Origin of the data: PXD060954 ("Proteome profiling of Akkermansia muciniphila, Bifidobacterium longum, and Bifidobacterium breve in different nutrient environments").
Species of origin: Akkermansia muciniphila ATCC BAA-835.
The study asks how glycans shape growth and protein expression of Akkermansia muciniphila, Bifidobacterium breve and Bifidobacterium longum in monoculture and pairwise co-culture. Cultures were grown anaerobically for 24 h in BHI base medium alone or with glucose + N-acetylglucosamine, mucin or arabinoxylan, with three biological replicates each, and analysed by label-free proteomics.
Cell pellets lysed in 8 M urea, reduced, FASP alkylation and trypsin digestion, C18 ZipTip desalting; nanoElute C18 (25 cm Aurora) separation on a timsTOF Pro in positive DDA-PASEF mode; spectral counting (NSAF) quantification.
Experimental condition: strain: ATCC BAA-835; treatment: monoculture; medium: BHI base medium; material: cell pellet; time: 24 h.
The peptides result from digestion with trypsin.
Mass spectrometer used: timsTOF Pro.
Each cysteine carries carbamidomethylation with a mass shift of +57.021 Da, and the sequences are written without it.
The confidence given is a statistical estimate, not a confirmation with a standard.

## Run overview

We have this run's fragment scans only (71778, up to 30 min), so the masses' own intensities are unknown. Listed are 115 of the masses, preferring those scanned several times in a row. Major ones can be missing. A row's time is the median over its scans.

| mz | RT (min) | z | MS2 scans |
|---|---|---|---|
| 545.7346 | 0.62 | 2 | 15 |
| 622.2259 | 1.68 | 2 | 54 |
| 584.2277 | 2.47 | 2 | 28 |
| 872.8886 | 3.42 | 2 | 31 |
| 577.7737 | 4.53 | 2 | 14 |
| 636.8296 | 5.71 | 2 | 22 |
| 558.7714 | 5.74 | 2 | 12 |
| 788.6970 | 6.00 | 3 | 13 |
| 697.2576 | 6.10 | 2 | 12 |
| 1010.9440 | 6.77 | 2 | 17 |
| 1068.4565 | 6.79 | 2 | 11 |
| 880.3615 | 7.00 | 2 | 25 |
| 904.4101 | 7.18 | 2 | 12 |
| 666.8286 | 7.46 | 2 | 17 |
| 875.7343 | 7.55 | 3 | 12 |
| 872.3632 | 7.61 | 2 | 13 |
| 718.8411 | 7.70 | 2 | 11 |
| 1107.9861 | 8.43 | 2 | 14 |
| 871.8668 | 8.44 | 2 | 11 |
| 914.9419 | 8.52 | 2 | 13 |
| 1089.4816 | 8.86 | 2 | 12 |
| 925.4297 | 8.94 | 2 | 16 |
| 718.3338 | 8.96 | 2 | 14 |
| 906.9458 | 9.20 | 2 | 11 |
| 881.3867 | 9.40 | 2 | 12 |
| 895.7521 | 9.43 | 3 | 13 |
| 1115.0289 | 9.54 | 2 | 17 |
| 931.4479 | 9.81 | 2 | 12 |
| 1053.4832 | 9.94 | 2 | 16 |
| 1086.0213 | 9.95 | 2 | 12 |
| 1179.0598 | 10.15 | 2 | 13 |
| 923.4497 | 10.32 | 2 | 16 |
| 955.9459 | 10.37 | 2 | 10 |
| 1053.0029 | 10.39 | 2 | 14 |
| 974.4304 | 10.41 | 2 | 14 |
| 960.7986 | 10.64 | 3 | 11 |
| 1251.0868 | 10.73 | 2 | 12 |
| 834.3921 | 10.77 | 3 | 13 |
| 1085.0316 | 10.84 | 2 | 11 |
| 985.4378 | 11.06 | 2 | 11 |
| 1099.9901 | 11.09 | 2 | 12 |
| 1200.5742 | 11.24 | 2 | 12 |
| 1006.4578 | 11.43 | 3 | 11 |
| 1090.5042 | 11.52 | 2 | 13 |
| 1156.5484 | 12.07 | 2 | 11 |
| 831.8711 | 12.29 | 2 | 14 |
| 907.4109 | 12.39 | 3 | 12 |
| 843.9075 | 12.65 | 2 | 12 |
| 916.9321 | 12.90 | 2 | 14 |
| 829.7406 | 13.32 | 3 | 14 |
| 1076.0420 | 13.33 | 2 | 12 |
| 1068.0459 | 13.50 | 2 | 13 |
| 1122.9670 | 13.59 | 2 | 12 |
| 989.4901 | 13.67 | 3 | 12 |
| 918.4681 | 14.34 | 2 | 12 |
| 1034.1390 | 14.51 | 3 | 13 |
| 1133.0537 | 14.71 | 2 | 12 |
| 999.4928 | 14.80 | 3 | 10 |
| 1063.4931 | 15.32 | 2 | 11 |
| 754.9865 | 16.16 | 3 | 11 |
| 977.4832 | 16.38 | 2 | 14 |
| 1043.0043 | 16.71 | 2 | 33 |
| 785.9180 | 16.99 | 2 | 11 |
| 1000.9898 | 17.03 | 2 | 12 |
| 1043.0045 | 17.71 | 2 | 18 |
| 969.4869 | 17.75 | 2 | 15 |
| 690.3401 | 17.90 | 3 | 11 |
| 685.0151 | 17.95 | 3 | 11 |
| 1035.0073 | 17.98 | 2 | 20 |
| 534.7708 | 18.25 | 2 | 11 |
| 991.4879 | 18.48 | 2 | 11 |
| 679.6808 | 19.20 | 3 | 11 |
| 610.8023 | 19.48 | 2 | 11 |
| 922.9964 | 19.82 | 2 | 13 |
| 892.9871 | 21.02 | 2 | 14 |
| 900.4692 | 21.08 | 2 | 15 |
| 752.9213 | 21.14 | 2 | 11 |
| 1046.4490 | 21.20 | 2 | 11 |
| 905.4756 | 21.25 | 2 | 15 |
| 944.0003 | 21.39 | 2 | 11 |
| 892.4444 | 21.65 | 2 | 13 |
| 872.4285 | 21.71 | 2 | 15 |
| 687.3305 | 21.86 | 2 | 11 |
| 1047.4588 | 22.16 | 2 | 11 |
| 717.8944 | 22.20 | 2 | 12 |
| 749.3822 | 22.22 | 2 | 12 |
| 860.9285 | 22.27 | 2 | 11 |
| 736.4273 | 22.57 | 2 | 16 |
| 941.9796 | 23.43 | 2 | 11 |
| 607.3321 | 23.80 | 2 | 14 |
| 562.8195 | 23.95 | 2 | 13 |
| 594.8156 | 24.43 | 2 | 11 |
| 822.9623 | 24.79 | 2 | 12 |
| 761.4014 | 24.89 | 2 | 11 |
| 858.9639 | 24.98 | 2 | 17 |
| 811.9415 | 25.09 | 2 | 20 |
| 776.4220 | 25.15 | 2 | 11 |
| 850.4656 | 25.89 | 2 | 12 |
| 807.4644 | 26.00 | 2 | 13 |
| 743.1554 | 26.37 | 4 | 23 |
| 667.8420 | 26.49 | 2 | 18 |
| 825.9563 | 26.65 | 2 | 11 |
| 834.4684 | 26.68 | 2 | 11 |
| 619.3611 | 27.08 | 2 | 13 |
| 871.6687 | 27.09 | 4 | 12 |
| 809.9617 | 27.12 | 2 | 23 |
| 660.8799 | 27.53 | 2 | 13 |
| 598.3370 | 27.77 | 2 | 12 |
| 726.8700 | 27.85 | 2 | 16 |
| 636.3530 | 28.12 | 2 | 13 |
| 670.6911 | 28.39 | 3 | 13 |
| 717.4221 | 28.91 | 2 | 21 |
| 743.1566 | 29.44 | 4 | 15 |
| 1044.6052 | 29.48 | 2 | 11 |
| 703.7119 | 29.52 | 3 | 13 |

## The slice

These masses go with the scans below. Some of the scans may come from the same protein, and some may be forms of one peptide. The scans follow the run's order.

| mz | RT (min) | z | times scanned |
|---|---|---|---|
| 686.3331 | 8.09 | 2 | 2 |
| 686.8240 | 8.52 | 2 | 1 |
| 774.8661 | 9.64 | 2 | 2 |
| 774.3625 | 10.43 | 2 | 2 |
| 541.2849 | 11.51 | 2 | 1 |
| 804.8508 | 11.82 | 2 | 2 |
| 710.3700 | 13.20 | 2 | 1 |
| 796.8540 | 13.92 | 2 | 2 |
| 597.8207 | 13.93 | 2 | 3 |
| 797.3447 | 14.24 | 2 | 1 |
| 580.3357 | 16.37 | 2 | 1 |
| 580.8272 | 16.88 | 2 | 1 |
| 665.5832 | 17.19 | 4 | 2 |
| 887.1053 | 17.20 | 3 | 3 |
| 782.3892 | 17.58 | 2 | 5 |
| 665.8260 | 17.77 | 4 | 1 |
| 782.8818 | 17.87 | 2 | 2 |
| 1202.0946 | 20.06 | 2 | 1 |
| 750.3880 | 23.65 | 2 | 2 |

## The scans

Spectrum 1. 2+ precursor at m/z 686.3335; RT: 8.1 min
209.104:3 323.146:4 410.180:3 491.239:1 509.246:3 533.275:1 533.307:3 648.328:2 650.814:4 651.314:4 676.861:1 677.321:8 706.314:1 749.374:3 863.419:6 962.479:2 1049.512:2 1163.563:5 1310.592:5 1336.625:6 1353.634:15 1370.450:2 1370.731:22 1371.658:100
Leading candidate: AHNSVNTDTLSGR
Estimated confidence: 99%
Protein: Outer membrane autotransporter barrel domain protein (Amuc_0584, B2UPE4)
Fragment assignments:
y5: 533.307
y6: 648.328
y7: 749.374
y8: 863.419
y9: 962.479
y10: 1049.512
y11: 1163.563
y12^2+: 650.814
b2: 209.104
b3: 323.146
b4: 410.180
b5: 509.246
b5-18: 491.239
b7-18: 706.314
parent-18^2+: 677.321
parent: 1371.658
y12^2+ 13C: 651.314

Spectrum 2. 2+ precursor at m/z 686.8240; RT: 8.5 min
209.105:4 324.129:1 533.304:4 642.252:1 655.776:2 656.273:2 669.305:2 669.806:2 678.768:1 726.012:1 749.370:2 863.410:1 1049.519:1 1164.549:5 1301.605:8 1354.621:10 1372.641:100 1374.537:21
Against scan 1, the neutral mass is about 0.98 Da heavier. Recurring here: that scan's b2, y5, y7, y8 and y10. Moved by the same mass: that scan's b3 to 324.129, y11 to 1164.549.
Leading candidate: AHN[Deamidated]SVNTDTLSGR
Estimated confidence: 99%
Protein: Outer membrane autotransporter barrel domain protein (Amuc_0584, B2UPE4)
Fragment assignments:
y5: 533.304
y7: 749.370
y8: 863.410
y10: 1049.519
y11: 1164.549
y12: 1301.605
b2: 209.105
b3: 324.129
parent: 1372.641

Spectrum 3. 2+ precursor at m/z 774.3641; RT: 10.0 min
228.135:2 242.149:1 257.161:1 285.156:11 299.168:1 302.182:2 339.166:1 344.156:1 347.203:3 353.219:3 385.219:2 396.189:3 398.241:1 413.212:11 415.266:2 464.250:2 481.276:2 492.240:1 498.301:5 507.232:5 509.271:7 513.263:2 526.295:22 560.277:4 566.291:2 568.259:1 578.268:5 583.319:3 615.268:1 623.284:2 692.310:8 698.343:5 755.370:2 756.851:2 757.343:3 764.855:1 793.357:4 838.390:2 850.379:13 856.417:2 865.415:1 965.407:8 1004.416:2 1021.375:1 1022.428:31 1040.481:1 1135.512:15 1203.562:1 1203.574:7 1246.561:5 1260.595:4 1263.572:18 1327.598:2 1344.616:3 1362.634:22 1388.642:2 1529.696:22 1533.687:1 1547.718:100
Leading candidate: GQVQLGDGTNACTAR
Estimated confidence: 99%
Protein: Outer membrane autotransporter barrel domain protein (Amuc_0584, B2UPE4)
Fragment assignments:
y3: 347.203
y4: 507.232
y5: 578.268
y6: 692.310
y7: 793.357
y8: 850.379
y9: 965.407
y10: 1022.428
y11: 1135.512
y11^2+: 568.259
y12: 1263.572
y13: 1362.634
b3: 285.156
b4: 413.212
b5: 526.295
b6: 583.319
b7: 698.343
b8: 755.370
b9: 856.417
y10-18: 1004.416
y12-18^2+: 623.284
y13-18: 1344.616
b4-17: 396.189
b5-17: 509.271
b6-17: 566.291
a3: 257.161
a4: 385.219
a5: 498.301
parent: 1547.718
internal QV: 228.135
internal QL: 242.149
internal QLG: 299.168
internal GTNA: 344.156
internal VQLG: 398.241

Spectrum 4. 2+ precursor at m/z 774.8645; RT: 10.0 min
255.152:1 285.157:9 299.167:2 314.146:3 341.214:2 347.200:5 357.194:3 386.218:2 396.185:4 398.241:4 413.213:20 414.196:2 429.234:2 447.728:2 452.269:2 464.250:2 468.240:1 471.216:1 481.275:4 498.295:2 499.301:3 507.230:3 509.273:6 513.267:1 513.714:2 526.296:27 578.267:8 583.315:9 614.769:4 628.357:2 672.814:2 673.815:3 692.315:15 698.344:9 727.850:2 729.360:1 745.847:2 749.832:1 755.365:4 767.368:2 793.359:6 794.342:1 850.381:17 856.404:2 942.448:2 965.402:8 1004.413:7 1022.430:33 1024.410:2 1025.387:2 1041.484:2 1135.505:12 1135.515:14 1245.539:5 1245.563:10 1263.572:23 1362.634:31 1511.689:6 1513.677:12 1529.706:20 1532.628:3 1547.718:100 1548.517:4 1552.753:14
Leading candidate: GQVQLGDGTNACTAR with an M+1 precursor
Estimated confidence: 99%
Protein: Outer membrane autotransporter barrel domain protein (Amuc_0584, B2UPE4)
Fragment assignments:
y3: 347.200
y4: 507.230
y5: 578.267
y6: 692.315
y7: 793.359
y8: 850.381
y9: 965.402
y10: 1022.430
y11: 1135.515
y12: 1263.572
y13: 1362.634
y14^2+: 745.847
b3: 285.157
b4: 413.213
b5: 526.296
b6: 583.315
b7: 698.344
b8: 755.365
b9: 856.404
b11: 1041.484
y10-18: 1004.413
y12-18: 1245.563
y13-18^2+: 672.814
b4-17: 396.185
b5-17: 509.273
parent: 1547.718
internal VQL: 341.214
internal VQLG: 398.241
internal QLGD: 414.196

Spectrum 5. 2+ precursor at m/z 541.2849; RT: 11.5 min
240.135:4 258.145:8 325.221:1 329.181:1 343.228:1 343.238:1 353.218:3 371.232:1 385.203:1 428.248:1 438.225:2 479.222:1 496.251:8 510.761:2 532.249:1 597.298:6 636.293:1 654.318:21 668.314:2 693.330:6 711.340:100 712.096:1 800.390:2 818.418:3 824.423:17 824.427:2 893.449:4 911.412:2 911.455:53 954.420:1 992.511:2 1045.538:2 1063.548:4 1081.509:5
Leading candidate: AVSLGGTGTYR
Estimated confidence: 99%
Protein: Outer membrane autotransporter barrel domain protein (Amuc_0584, B2UPE4)
Fragment assignments:
y4: 496.251
y5: 597.298
y6: 654.318
y7: 711.340
y8: 824.427
y9: 911.455
b3: 258.145
b4: 371.232
b5: 428.248
y4-17: 479.222
y7-18: 693.330
y9-18: 893.449
y10-18: 992.511
b3-18: 240.135
b4-18: 353.218
internal LGGT: 329.181

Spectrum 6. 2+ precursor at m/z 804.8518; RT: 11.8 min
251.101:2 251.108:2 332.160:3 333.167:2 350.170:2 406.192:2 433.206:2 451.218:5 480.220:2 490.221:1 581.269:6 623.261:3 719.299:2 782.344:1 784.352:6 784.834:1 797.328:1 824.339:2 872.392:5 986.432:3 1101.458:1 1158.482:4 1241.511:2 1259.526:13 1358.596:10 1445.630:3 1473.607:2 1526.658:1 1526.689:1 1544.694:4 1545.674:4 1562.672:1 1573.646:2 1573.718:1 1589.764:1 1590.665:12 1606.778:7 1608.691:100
Leading candidate: YSVTGDNSGFTGTM[Oxidation]R
Estimated confidence: 99%
Protein: Outer membrane autotransporter barrel domain protein (Amuc_0584, B2UPE4)
Fragment assignments:
y4: 480.220
y5: 581.269
y8: 872.392
y9: 986.432
y10: 1101.458
y11: 1158.482
y12: 1259.526
y13: 1358.596
y14: 1445.630
b2: 251.101
b3: 350.170
b4: 451.218
b6: 623.261
b8: 824.339
y12-18: 1241.511
b3-18: 332.160
b4-18: 433.206
b7-18: 719.299
parent: 1608.691

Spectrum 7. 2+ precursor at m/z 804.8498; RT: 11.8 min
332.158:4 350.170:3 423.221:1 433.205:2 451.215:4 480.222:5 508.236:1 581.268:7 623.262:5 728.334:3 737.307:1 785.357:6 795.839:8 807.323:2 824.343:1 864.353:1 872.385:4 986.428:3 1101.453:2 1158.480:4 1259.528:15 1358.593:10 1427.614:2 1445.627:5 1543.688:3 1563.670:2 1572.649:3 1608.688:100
Same precursor as scan 6 and at about the same time. Recurring here: scan 6's y5, y8, y9, y10, y11, y12, y13 and y14.
Leading candidate: YSVTGDNSGFTGTM[Oxidation]R
Estimated confidence: 99%
Protein: Outer membrane autotransporter barrel domain protein (Amuc_0584, B2UPE4)
Fragment assignments:
y4: 480.222
y5: 581.268
y6: 728.334
y7: 785.357
y8: 872.385
y9: 986.428
y10: 1101.453
y11: 1158.480
y12: 1259.528
y13: 1358.593
y14: 1445.627
b3: 350.170
b4: 451.215
b5: 508.236
b6: 623.262
b7: 737.307
b8: 824.343
y14-18: 1427.614
b3-18: 332.158
b4-18: 433.205
b8-17: 807.323
a4: 423.221
parent-18^2+: 795.839
parent: 1608.688

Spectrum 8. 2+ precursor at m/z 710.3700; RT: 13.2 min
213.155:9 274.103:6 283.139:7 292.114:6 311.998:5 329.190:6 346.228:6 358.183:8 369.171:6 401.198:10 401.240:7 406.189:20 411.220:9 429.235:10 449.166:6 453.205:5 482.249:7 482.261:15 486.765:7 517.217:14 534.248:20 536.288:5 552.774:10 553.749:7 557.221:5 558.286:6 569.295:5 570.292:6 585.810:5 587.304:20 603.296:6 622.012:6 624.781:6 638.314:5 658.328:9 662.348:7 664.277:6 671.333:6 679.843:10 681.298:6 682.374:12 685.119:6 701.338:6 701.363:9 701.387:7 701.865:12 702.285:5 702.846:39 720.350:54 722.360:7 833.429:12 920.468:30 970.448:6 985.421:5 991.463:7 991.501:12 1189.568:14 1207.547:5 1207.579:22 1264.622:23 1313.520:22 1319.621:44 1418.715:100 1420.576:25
Leading candidate: VIDTASLSVQGSDK
Estimated confidence: 99%
Protein: Outer membrane autotransporter barrel domain protein (Amuc_0584, B2UPE4)
Fragment assignments:
y4: 406.189
y5: 534.248
y7: 720.350
y8: 833.429
y9: 920.468
y10: 991.501
y12: 1207.579
b4: 429.235
b6: 587.304
y5-17: 517.217
y12-18: 1189.568
b4-18: 411.220
b5-18: 482.261
b6-18: 569.295
b7-18: 682.374
a4: 401.240
parent-18^2+: 701.363
parent-17^2+: 701.865

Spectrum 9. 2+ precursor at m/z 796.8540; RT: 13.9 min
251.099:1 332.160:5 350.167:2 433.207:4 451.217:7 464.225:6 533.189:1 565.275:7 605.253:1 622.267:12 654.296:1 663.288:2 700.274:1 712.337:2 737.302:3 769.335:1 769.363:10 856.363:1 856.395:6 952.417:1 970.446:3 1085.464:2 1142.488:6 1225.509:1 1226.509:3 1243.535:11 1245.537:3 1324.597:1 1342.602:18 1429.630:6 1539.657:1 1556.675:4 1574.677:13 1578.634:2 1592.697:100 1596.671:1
Against scan 7, this peptide measures about 15.99 Da lighter. Shared peaks include scan 7's b3, b4 and b7. Moved by the same mass: that scan's y4 to 464.225, y5 to 565.275, y6 to 712.337, y7 to 769.363, y8 to 856.395.
Leading candidate: YSVTGDNSGFTGTMR
Estimated confidence: 99%
Protein: Outer membrane autotransporter barrel domain protein (Amuc_0584, B2UPE4)
Fragment assignments:
y4: 464.225
y5: 565.275
y6: 712.337
y7: 769.363
y8: 856.395
y9: 970.446
y10: 1085.464
y11: 1142.488
y12: 1243.535
y12^2+: 622.267
y13: 1342.602
y14: 1429.630
b2: 251.099
b3: 350.167
b4: 451.217
b7: 737.302
y9-18: 952.417
y12-18: 1225.509
y12-17: 1226.509
y13-18: 1324.597
y13-17^2+: 663.288
b3-18: 332.160
b4-18: 433.207
b6-18: 605.253
parent: 1592.697

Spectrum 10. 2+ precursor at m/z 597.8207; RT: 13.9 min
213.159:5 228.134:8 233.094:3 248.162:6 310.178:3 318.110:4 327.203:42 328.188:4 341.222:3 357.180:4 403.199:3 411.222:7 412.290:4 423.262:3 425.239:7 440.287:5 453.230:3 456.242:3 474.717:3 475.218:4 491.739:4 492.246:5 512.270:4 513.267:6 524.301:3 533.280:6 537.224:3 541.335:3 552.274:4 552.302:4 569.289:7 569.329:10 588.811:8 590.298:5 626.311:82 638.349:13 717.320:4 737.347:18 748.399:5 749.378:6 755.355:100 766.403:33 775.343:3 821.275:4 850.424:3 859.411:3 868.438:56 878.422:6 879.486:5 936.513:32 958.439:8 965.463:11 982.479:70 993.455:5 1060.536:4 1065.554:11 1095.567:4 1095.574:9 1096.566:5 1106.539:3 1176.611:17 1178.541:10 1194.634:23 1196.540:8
Leading candidate: VLNLEGGTYTK
Estimated confidence: 99%
Protein: Outer membrane autotransporter barrel domain protein (Amuc_0584, B2UPE4)
Fragment assignments:
y2: 248.162
y3: 411.222
y4: 512.270
y5: 569.289
y6: 626.311
y7: 755.355
y8: 868.438
y9: 982.479
y9^2+: 491.739
y10: 1095.567
b2: 213.159
b3: 327.203
b4: 440.287
b5: 569.329
y7-18: 737.347
y8-18: 850.424
y9-17: 965.463
b3-17: 310.178
b4-17: 423.262
b5-17: 552.302
b8-18: 766.403
a4: 412.290
a5: 541.335
parent-18^2+: 588.811
parent: 1194.634
internal LN: 228.134
y10 13C: 1096.566
Probable second peptide in the scan: MEGIQSQLYK (2+, m/z 598.80): b3 318.110, y5 638.349, y7 879.486, y8 936.513, y9 1065.554

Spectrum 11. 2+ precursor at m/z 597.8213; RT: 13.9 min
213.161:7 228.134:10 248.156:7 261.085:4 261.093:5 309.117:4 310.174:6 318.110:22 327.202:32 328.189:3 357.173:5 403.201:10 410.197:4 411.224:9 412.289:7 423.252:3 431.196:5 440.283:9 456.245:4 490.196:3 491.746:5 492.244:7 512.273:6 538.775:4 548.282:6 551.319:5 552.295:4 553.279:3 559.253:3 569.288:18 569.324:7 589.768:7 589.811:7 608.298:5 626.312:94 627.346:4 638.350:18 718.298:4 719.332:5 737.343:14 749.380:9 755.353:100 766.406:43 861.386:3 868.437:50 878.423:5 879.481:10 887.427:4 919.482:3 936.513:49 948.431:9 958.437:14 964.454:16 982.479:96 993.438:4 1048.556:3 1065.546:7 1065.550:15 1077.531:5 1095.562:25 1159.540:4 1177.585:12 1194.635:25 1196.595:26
The same precursor as scan 10 and at about the same time. The peaks in common include that scan's y4, y5, y6, y7, y8, y9, y9^2+ and y10.
Leading candidate: VLNLEGGTYTK
Estimated confidence: 99%
Protein: Outer membrane autotransporter barrel domain protein (Amuc_0584, B2UPE4)
Fragment assignments:
y2: 248.156
y3: 411.224
y4: 512.273
y5: 569.288
y6: 626.312
y7: 755.353
y8: 868.437
y9: 982.479
y9^2+: 491.746
y10: 1095.562
y10^2+: 548.282
b2: 213.161
b3: 327.202
b4: 440.283
b5: 569.324
y6-18: 608.298
y7-18: 737.343
y9-18: 964.454
y10-18: 1077.531
b3-17: 310.174
b4-17: 423.252
b5-18: 551.319
b5-17: 552.295
b8-18: 766.406
a4: 412.289
parent: 1194.635
internal LN: 228.134
internal NLE: 357.173
Probable second peptide in the scan: MEGIQSQLYK (2+, m/z 598.80): b3 318.110, b4 431.196, b5 559.253, y5 638.350, b8 887.427, y8 936.513, y9 1065.550

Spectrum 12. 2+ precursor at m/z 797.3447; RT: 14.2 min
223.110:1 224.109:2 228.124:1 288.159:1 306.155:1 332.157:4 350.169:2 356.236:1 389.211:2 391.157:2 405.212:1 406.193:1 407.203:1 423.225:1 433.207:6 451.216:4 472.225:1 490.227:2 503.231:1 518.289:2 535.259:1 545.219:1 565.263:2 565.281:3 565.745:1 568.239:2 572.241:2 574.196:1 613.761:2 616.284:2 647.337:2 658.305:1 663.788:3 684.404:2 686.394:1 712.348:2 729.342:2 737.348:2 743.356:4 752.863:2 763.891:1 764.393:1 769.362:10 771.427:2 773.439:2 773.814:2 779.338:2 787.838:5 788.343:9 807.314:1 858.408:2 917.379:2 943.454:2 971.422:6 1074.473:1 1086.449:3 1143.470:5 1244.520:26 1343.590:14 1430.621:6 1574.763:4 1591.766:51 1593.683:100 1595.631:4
Against scan 9, this peptide measures about 0.98 Da heavier. Recurring here: that scan's b3, b4, y5, y6 and y7. Shifted by that mass: that scan's y9 to 971.422, y10 to 1086.449, y11 to 1143.470, y12 to 1244.520, y13 to 1343.590.
Leading candidate: YSVTGDN[Deamidated]SGFTGTMR
Estimated confidence: 95%
Protein: Outer membrane autotransporter barrel domain protein (Amuc_0584, B2UPE4)
Fragment assignments:
y2: 306.155
y3: 407.203
y5: 565.281
y6: 712.348
y7: 769.362
y9: 971.422
y10: 1086.449
y11: 1143.470
y11^2+: 572.241
y12: 1244.520
y13: 1343.590
y14: 1430.621
b3: 350.169
b4: 451.216
y12-18^2+: 613.761
y13-17^2+: 663.788
b3-18: 332.157
b4-18: 433.207
b5-18: 490.227
b8-18: 807.314
a2: 223.110
a4: 423.225
parent-18^2+: 788.343
parent: 1593.683

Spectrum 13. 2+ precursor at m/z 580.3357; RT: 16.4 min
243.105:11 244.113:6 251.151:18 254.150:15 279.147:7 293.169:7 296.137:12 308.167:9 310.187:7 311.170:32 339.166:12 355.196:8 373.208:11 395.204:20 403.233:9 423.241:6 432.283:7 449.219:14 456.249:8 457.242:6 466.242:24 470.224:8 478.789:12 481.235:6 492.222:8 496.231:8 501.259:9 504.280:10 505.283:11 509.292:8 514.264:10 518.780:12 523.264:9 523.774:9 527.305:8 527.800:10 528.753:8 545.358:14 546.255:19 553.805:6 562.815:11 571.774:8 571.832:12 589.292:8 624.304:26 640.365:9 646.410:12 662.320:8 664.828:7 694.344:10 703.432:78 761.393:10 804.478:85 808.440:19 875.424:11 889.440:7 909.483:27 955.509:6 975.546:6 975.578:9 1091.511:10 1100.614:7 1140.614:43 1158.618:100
Leading candidate: ANGLTGTLTLAK
Estimated confidence: 99%
Protein: Outer membrane autotransporter barrel domain protein (Amuc_0584, B2UPE4)
Fragment assignments:
y4: 432.283
y5: 545.358
y6: 646.410
y7: 703.432
y8: 804.478
b3: 243.105
b5: 457.242
b6: 514.264
y10-18^2+: 478.789
b4-17: 339.166
parent-17^2+: 571.832
internal LTGT: 373.208

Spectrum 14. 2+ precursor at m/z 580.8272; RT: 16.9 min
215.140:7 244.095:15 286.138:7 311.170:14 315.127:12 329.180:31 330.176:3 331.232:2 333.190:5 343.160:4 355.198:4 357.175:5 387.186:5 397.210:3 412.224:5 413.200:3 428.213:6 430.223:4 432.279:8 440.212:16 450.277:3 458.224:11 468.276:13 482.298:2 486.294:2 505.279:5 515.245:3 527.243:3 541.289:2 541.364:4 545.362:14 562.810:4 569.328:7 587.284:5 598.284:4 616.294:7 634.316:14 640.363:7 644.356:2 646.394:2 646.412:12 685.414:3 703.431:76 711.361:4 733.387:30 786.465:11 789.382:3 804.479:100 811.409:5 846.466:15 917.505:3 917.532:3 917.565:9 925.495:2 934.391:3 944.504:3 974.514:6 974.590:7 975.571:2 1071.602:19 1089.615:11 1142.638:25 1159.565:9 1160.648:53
Relative to scan 13, this peptide measures about 0.98 Da heavier. Shared peaks include scan 13's y4, y5, y6, y7 and y8. Moved by the same mass: that scan's b3 to 244.095, b5 to 458.224, b6 to 515.245.
Leading candidate: AN[Deamidated]GLTGTLTLAK
Estimated confidence: 99%
Protein: Outer membrane autotransporter barrel domain protein (Amuc_0584, B2UPE4)
Fragment assignments:
y3: 331.232
y4: 432.279
y5: 545.362
y6: 646.412
y7: 703.431
y8: 804.479
y9: 917.565
y10: 974.590
y11: 1089.615
b3: 244.095
b4: 357.175
b5: 458.224
b6: 515.245
b7: 616.294
y7-18: 685.414
y8-18: 786.465
y9-18^2+: 450.277
y11-18: 1071.602
b5-18: 440.212
b7-18: 598.284
b8-18: 711.361
b10-18: 925.495
a4: 329.180
parent: 1160.648
internal LT: 215.140
internal N[Deamidated]GL: 286.138
internal N[Deamidated]GLT: 387.186

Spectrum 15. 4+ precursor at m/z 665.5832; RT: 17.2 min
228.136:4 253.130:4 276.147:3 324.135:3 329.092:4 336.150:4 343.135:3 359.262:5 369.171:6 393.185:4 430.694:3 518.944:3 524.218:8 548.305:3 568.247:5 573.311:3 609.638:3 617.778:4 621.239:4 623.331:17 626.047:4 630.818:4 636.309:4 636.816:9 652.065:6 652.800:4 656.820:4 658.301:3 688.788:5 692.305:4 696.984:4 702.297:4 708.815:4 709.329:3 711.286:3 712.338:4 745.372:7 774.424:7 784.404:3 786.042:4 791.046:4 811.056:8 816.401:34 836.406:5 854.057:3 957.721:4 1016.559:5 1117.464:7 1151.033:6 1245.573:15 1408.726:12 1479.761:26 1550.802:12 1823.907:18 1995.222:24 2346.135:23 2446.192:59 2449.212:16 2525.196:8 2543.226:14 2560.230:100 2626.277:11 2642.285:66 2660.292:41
Leading candidate: VNTNGNHVSWAAYTQELGDKDIVK
Estimated confidence: 90%
Protein: Outer membrane autotransporter barrel domain protein (Amuc_0584, B2UPE4)
Fragment assignments:
y3: 359.262
y7: 774.424
y9: 1016.559
y11^2+: 623.331
y12: 1408.726
y13: 1479.761
y14: 1550.802
y16: 1823.907
y22: 2446.192
y23: 2560.230
b7^2+: 369.171
b8: 836.406
b21^2+: 1151.033
y23-17: 2543.226
b12-17^2+: 617.778

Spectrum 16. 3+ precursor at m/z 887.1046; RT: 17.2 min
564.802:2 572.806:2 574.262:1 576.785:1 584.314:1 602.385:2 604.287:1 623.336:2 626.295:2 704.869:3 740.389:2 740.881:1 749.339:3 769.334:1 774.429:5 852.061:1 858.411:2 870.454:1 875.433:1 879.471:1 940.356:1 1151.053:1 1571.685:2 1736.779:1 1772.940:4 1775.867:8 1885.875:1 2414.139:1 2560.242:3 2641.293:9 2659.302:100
The same neutral mass as scan 15, at another charge and at about the same time. Shared peaks include that scan's y7, y11^2+ and y23.
Leading candidate: VNTNGNHVSWAAYTQELGDKDIVK
Estimated confidence: 90%
Protein: Outer membrane autotransporter barrel domain protein (Amuc_0584, B2UPE4)
Fragment assignments:
y5: 602.385
y7: 774.429
y10^2+: 572.806
y11^2+: 623.336
y12^2+: 704.869
y13^2+: 740.389
y23: 2560.242
b12^2+: 626.295
b17: 1885.875
b22: 2414.139
b14-18^2+: 749.339
parent: 2659.302

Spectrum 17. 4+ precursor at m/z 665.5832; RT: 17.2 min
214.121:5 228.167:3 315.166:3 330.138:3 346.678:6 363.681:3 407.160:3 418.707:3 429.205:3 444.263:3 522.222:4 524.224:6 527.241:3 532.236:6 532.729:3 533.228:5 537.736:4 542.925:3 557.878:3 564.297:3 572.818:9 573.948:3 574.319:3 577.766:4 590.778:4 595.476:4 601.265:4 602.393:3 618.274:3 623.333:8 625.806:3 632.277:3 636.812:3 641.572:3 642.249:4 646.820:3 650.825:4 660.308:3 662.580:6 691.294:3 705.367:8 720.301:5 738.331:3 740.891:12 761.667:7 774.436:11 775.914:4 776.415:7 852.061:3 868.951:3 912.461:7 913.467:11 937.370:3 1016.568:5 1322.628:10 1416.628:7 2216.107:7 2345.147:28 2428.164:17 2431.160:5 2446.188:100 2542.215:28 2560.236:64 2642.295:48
Same precursor as scan 15 and at about the same time. Recurring here: scan 15's y7, y9, y11^2+, y22 and y23.
Leading candidate: VNTNGNHVSWAAYTQELGDKDIVK
Estimated confidence: 99%
Protein: Outer membrane autotransporter barrel domain protein (Amuc_0584, B2UPE4)
Fragment assignments:
y5: 602.393
y7: 774.436
y8^2+: 444.263
y9: 1016.568
y10^2+: 572.818
y11^2+: 623.333
y14^2+: 775.914
y15^2+: 868.951
y16^2+: 912.461
y21: 2345.147
y22: 2446.188
y23: 2560.236
b2: 214.121
b3: 315.166
b4: 429.205
b8^2+: 418.707
b11^2+: 590.778
y10-17^2+: 564.297
y22-18: 2428.164
y23-18: 2542.215
b7-17: 720.301
internal NTN: 330.138
internal YTQE: 522.222
y14^2+ 13C: 776.415

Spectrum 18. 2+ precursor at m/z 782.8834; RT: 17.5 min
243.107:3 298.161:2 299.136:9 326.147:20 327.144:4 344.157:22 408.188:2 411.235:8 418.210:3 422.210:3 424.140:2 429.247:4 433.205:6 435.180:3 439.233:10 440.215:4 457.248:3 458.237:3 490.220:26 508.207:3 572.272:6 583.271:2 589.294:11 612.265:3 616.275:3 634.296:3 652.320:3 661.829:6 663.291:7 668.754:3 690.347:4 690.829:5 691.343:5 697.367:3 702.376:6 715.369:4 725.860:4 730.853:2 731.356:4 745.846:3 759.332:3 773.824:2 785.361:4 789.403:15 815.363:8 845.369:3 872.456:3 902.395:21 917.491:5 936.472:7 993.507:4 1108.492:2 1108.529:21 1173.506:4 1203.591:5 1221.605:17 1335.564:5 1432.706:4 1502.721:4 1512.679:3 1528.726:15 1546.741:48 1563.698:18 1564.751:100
Leading candidate: NAGTIN[Deamidated]GFSLVGDGNK
Estimated confidence: 99%
Protein: Outer membrane autotransporter barrel domain protein (Amuc_0584, B2UPE4)
Fragment assignments:
y4: 433.205
y5: 490.220
y6: 589.294
y7: 702.376
y8: 789.403
y9: 936.472
y10: 993.507
y11: 1108.529
y12: 1221.605
y13^2+: 661.829
y14^2+: 690.347
y15^2+: 725.860
b3: 243.107
b4: 344.157
b5: 457.248
b6: 572.272
y12-18: 1203.591
y15-18: 1432.706
b4-18: 326.147
b5-18: 439.233
b5-17: 440.215
b7-17: 612.265
b8-17: 759.332
b9-18: 845.369
a5: 429.247
parent: 1564.751

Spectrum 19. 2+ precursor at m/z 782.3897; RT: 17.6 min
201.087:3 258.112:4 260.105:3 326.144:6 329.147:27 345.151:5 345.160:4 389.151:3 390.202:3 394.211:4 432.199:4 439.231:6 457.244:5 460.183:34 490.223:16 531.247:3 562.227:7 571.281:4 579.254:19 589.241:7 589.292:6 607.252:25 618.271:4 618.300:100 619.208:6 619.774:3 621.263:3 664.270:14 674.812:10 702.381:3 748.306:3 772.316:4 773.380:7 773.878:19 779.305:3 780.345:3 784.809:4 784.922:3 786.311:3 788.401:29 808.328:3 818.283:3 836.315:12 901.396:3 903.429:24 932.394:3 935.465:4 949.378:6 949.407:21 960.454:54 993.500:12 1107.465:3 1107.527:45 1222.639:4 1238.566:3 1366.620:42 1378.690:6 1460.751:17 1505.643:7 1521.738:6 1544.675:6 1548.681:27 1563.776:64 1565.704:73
Relative to scan 18, this peptide measures about 0.99 Da lighter. The peaks in common include that scan's b5, y5, y6, y7 and y10. Moved by the same mass: that scan's b6 to 571.281, y11 to 1107.527.
Leading candidate: NAGTINGFSLVGDGNK
Estimated confidence: 90%
Protein: Outer membrane autotransporter barrel domain protein (Amuc_0584, B2UPE4)
Fragment assignments:
y5: 490.223
y6: 589.292
y7: 702.381
y10: 993.500
y11: 1107.527
y14: 1378.690
b5: 457.244
b6: 571.281
b4-18: 326.144
b5-18: 439.231
parent-18^2+: 773.380
parent-17^2+: 773.878
parent: 1563.776
Probable second peptide in the scan: AEQMFGNGLPMNTR (2+, m/z 783.36): b2 201.087, b4 460.183, b5 607.252, y5 618.300, b6 664.270, y7 788.401

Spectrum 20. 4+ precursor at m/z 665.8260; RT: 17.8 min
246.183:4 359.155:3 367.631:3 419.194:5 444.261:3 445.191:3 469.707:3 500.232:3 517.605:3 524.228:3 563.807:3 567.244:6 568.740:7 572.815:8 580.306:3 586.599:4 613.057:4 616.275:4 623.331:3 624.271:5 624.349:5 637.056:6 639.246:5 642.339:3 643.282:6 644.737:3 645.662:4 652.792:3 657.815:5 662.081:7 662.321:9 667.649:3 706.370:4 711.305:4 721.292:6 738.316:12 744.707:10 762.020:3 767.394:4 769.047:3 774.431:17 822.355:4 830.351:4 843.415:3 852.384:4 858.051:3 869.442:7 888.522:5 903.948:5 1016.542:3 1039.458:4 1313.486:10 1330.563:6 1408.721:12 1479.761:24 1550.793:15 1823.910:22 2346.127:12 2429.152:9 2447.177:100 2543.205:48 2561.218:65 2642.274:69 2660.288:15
Against scan 15, this peptide measures about 0.97 Da heavier. The peaks in common include that scan's y7, y11^2+, y12, y13, y14 and y16. Moved by the same mass: that scan's y22 to 2447.177, y23 to 2561.218.
Leading candidate: VNTN[Deamidated]GNHVSWAAYTQELGDKDIVK
Estimated confidence: 75%
Runners-up: VN[Deamidated]TNGNHVSWAAYTQELGDKDIVK (confidence 10%); VNTNGN[Deamidated]HVSWAAYTQELGDKDIVK (confidence 5%)
Protein: Outer membrane autotransporter barrel domain protein (Amuc_0584, B2UPE4)
Fragment assignments, assuming the first:
y2: 246.183
y7: 774.431
y8^2+: 444.261
y10^2+: 572.815
y11^2+: 623.331
y12: 1408.721
y13: 1479.761
y14: 1550.793
y14^3+: 517.605
y16: 1823.910
y21: 2346.127
y22: 2447.177
y23: 2561.218
b7: 738.316
b8^2+: 419.194
y10-18^2+: 563.807
y14-17^2+: 767.394
y16-17^2+: 903.948
y22-18: 2429.152
y23-18: 2543.205
b7-17: 721.292
parent: 2660.288
internal TQE: 359.155

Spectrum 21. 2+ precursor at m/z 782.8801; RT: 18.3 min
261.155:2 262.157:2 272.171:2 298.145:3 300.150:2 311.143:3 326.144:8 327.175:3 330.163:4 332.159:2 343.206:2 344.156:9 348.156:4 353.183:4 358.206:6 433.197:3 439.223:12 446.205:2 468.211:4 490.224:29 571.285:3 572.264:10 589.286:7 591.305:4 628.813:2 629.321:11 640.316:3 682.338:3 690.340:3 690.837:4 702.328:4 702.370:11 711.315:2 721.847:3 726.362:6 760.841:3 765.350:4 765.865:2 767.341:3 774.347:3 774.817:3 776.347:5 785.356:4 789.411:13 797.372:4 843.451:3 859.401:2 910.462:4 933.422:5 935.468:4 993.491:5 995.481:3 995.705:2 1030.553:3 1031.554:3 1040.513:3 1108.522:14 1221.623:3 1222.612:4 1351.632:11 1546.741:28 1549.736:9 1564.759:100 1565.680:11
The same precursor as scan 18. Shared peaks include scan 18's y5, y6, y7, y8, y10, y11, y12 and y14^2+.
Leading candidate: NAGTIN[Deamidated]GFSLVGDGNK
Estimated confidence: 99%
Protein: Outer membrane autotransporter barrel domain protein (Amuc_0584, B2UPE4)
Fragment assignments:
y2: 261.155
y4: 433.197
y5: 490.224
y6: 589.286
y7: 702.370
y8: 789.411
y10: 993.491
y11: 1108.522
y12: 1221.623
y14^2+: 690.340
b4: 344.156
b6: 572.264
b8: 776.347
y6-18: 571.285
b4-18: 326.144
b5-18: 439.223
parent: 1564.759
internal TIN[Deamidated]: 330.163
y14^2+ 13C: 690.837

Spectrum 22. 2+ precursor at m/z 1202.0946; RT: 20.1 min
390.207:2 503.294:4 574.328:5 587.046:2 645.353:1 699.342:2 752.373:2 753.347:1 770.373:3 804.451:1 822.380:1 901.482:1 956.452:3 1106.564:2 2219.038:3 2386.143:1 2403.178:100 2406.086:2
Leading candidate: LAGNGTNAAWNEVGFANAAAIGSAR
Estimated confidence: 90%
Protein: Outer membrane autotransporter barrel domain protein (Amuc_0584, B2UPE4)
Fragment assignments:
y4: 390.207
y5: 503.294
y6: 574.328
y7: 645.353
y10: 901.482
y23: 2219.038
b8: 699.342
b9: 770.373
b10: 956.452
b9-18: 752.373
b9-17: 753.347
parent: 2403.178

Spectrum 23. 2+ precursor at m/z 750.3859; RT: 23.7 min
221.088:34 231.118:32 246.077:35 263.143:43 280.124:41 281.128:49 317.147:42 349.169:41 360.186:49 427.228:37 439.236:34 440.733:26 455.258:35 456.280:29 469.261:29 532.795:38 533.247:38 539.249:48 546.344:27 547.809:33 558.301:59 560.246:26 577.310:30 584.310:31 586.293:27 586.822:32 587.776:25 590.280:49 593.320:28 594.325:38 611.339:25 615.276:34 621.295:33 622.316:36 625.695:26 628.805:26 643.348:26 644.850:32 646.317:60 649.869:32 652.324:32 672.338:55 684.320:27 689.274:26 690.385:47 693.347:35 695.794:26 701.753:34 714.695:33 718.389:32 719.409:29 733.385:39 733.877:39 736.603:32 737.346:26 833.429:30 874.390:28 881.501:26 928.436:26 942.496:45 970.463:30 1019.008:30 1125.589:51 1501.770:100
Leading candidate: LITAGSFGTLTASNF
Estimated confidence: 70%
Protein: Outer membrane autotransporter barrel domain protein (Amuc_0584, B2UPE4), if the peptide is right
Fragment assignments:
y2: 280.124
y5: 539.249
y6: 652.324
b5: 456.280
b7: 690.385

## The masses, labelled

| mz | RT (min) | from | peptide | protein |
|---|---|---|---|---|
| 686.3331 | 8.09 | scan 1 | AHNSVNTDTLSGR | Outer membrane autotransporter barrel domain protein (B2UPE4) |
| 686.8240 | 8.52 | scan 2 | AHN[Deamidated]SVNTDTLSGR | Outer membrane autotransporter barrel domain protein (B2UPE4) |
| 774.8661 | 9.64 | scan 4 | GQVQLGDGTNACTAR with an M+1 precursor | Outer membrane autotransporter barrel domain protein (B2UPE4) |
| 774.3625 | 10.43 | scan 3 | GQVQLGDGTNACTAR | Outer membrane autotransporter barrel domain protein (B2UPE4) |
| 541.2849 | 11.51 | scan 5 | AVSLGGTGTYR | Outer membrane autotransporter barrel domain protein (B2UPE4) |
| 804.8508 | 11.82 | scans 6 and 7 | YSVTGDNSGFTGTM[Oxidation]R | Outer membrane autotransporter barrel domain protein (B2UPE4) |
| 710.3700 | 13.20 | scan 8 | VIDTASLSVQGSDK | Outer membrane autotransporter barrel domain protein (B2UPE4) |
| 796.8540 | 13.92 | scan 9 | YSVTGDNSGFTGTMR | Outer membrane autotransporter barrel domain protein (B2UPE4) |
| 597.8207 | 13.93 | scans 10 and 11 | VLNLEGGTYTK | Outer membrane autotransporter barrel domain protein (B2UPE4) |
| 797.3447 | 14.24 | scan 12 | YSVTGDN[Deamidated]SGFTGTMR | Outer membrane autotransporter barrel domain protein (B2UPE4) |
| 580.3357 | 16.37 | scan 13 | ANGLTGTLTLAK | Outer membrane autotransporter barrel domain protein (B2UPE4) |
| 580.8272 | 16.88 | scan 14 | AN[Deamidated]GLTGTLTLAK | Outer membrane autotransporter barrel domain protein (B2UPE4) |
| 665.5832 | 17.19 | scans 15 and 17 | VNTNGNHVSWAAYTQELGDKDIVK | Outer membrane autotransporter barrel domain protein (B2UPE4) |
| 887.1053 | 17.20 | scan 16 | VNTNGNHVSWAAYTQELGDKDIVK | Outer membrane autotransporter barrel domain protein (B2UPE4) |
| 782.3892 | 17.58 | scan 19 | NAGTINGFSLVGDGNK | Outer membrane autotransporter barrel domain protein (B2UPE4) |
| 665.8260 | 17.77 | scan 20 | VNTN[Deamidated]GNHVSWAAYTQELGDKDIVK (site uncertain) | Outer membrane autotransporter barrel domain protein (B2UPE4) |
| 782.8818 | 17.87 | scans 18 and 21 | NAGTIN[Deamidated]GFSLVGDGNK | Outer membrane autotransporter barrel domain protein (B2UPE4) |
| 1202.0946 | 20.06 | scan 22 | LAGNGTNAAWNEVGFANAAAIGSAR | Outer membrane autotransporter barrel domain protein (B2UPE4) |
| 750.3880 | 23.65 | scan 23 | LITAGSFGTLTASNF (uncertain) | Outer membrane autotransporter barrel domain protein (B2UPE4), if the peptide is right |

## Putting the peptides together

- Scans 1, 2, 3, 4, 5, 6, 7, 8, 9, 10, 11, 12, 13, 14, 15, 16, 17, 18, 19, 20, 21 and 22: 10 peptides of Outer membrane autotransporter barrel domain protein (Amuc_0584, B2UPE4). These scans cover residues 79-89, 148-163, 259-273, 907-930, 989-1001, 1024-1063, 1168-1178, 1194-1207 and 1264-1275 of its 2302 residues. Scan 23 may belong here too.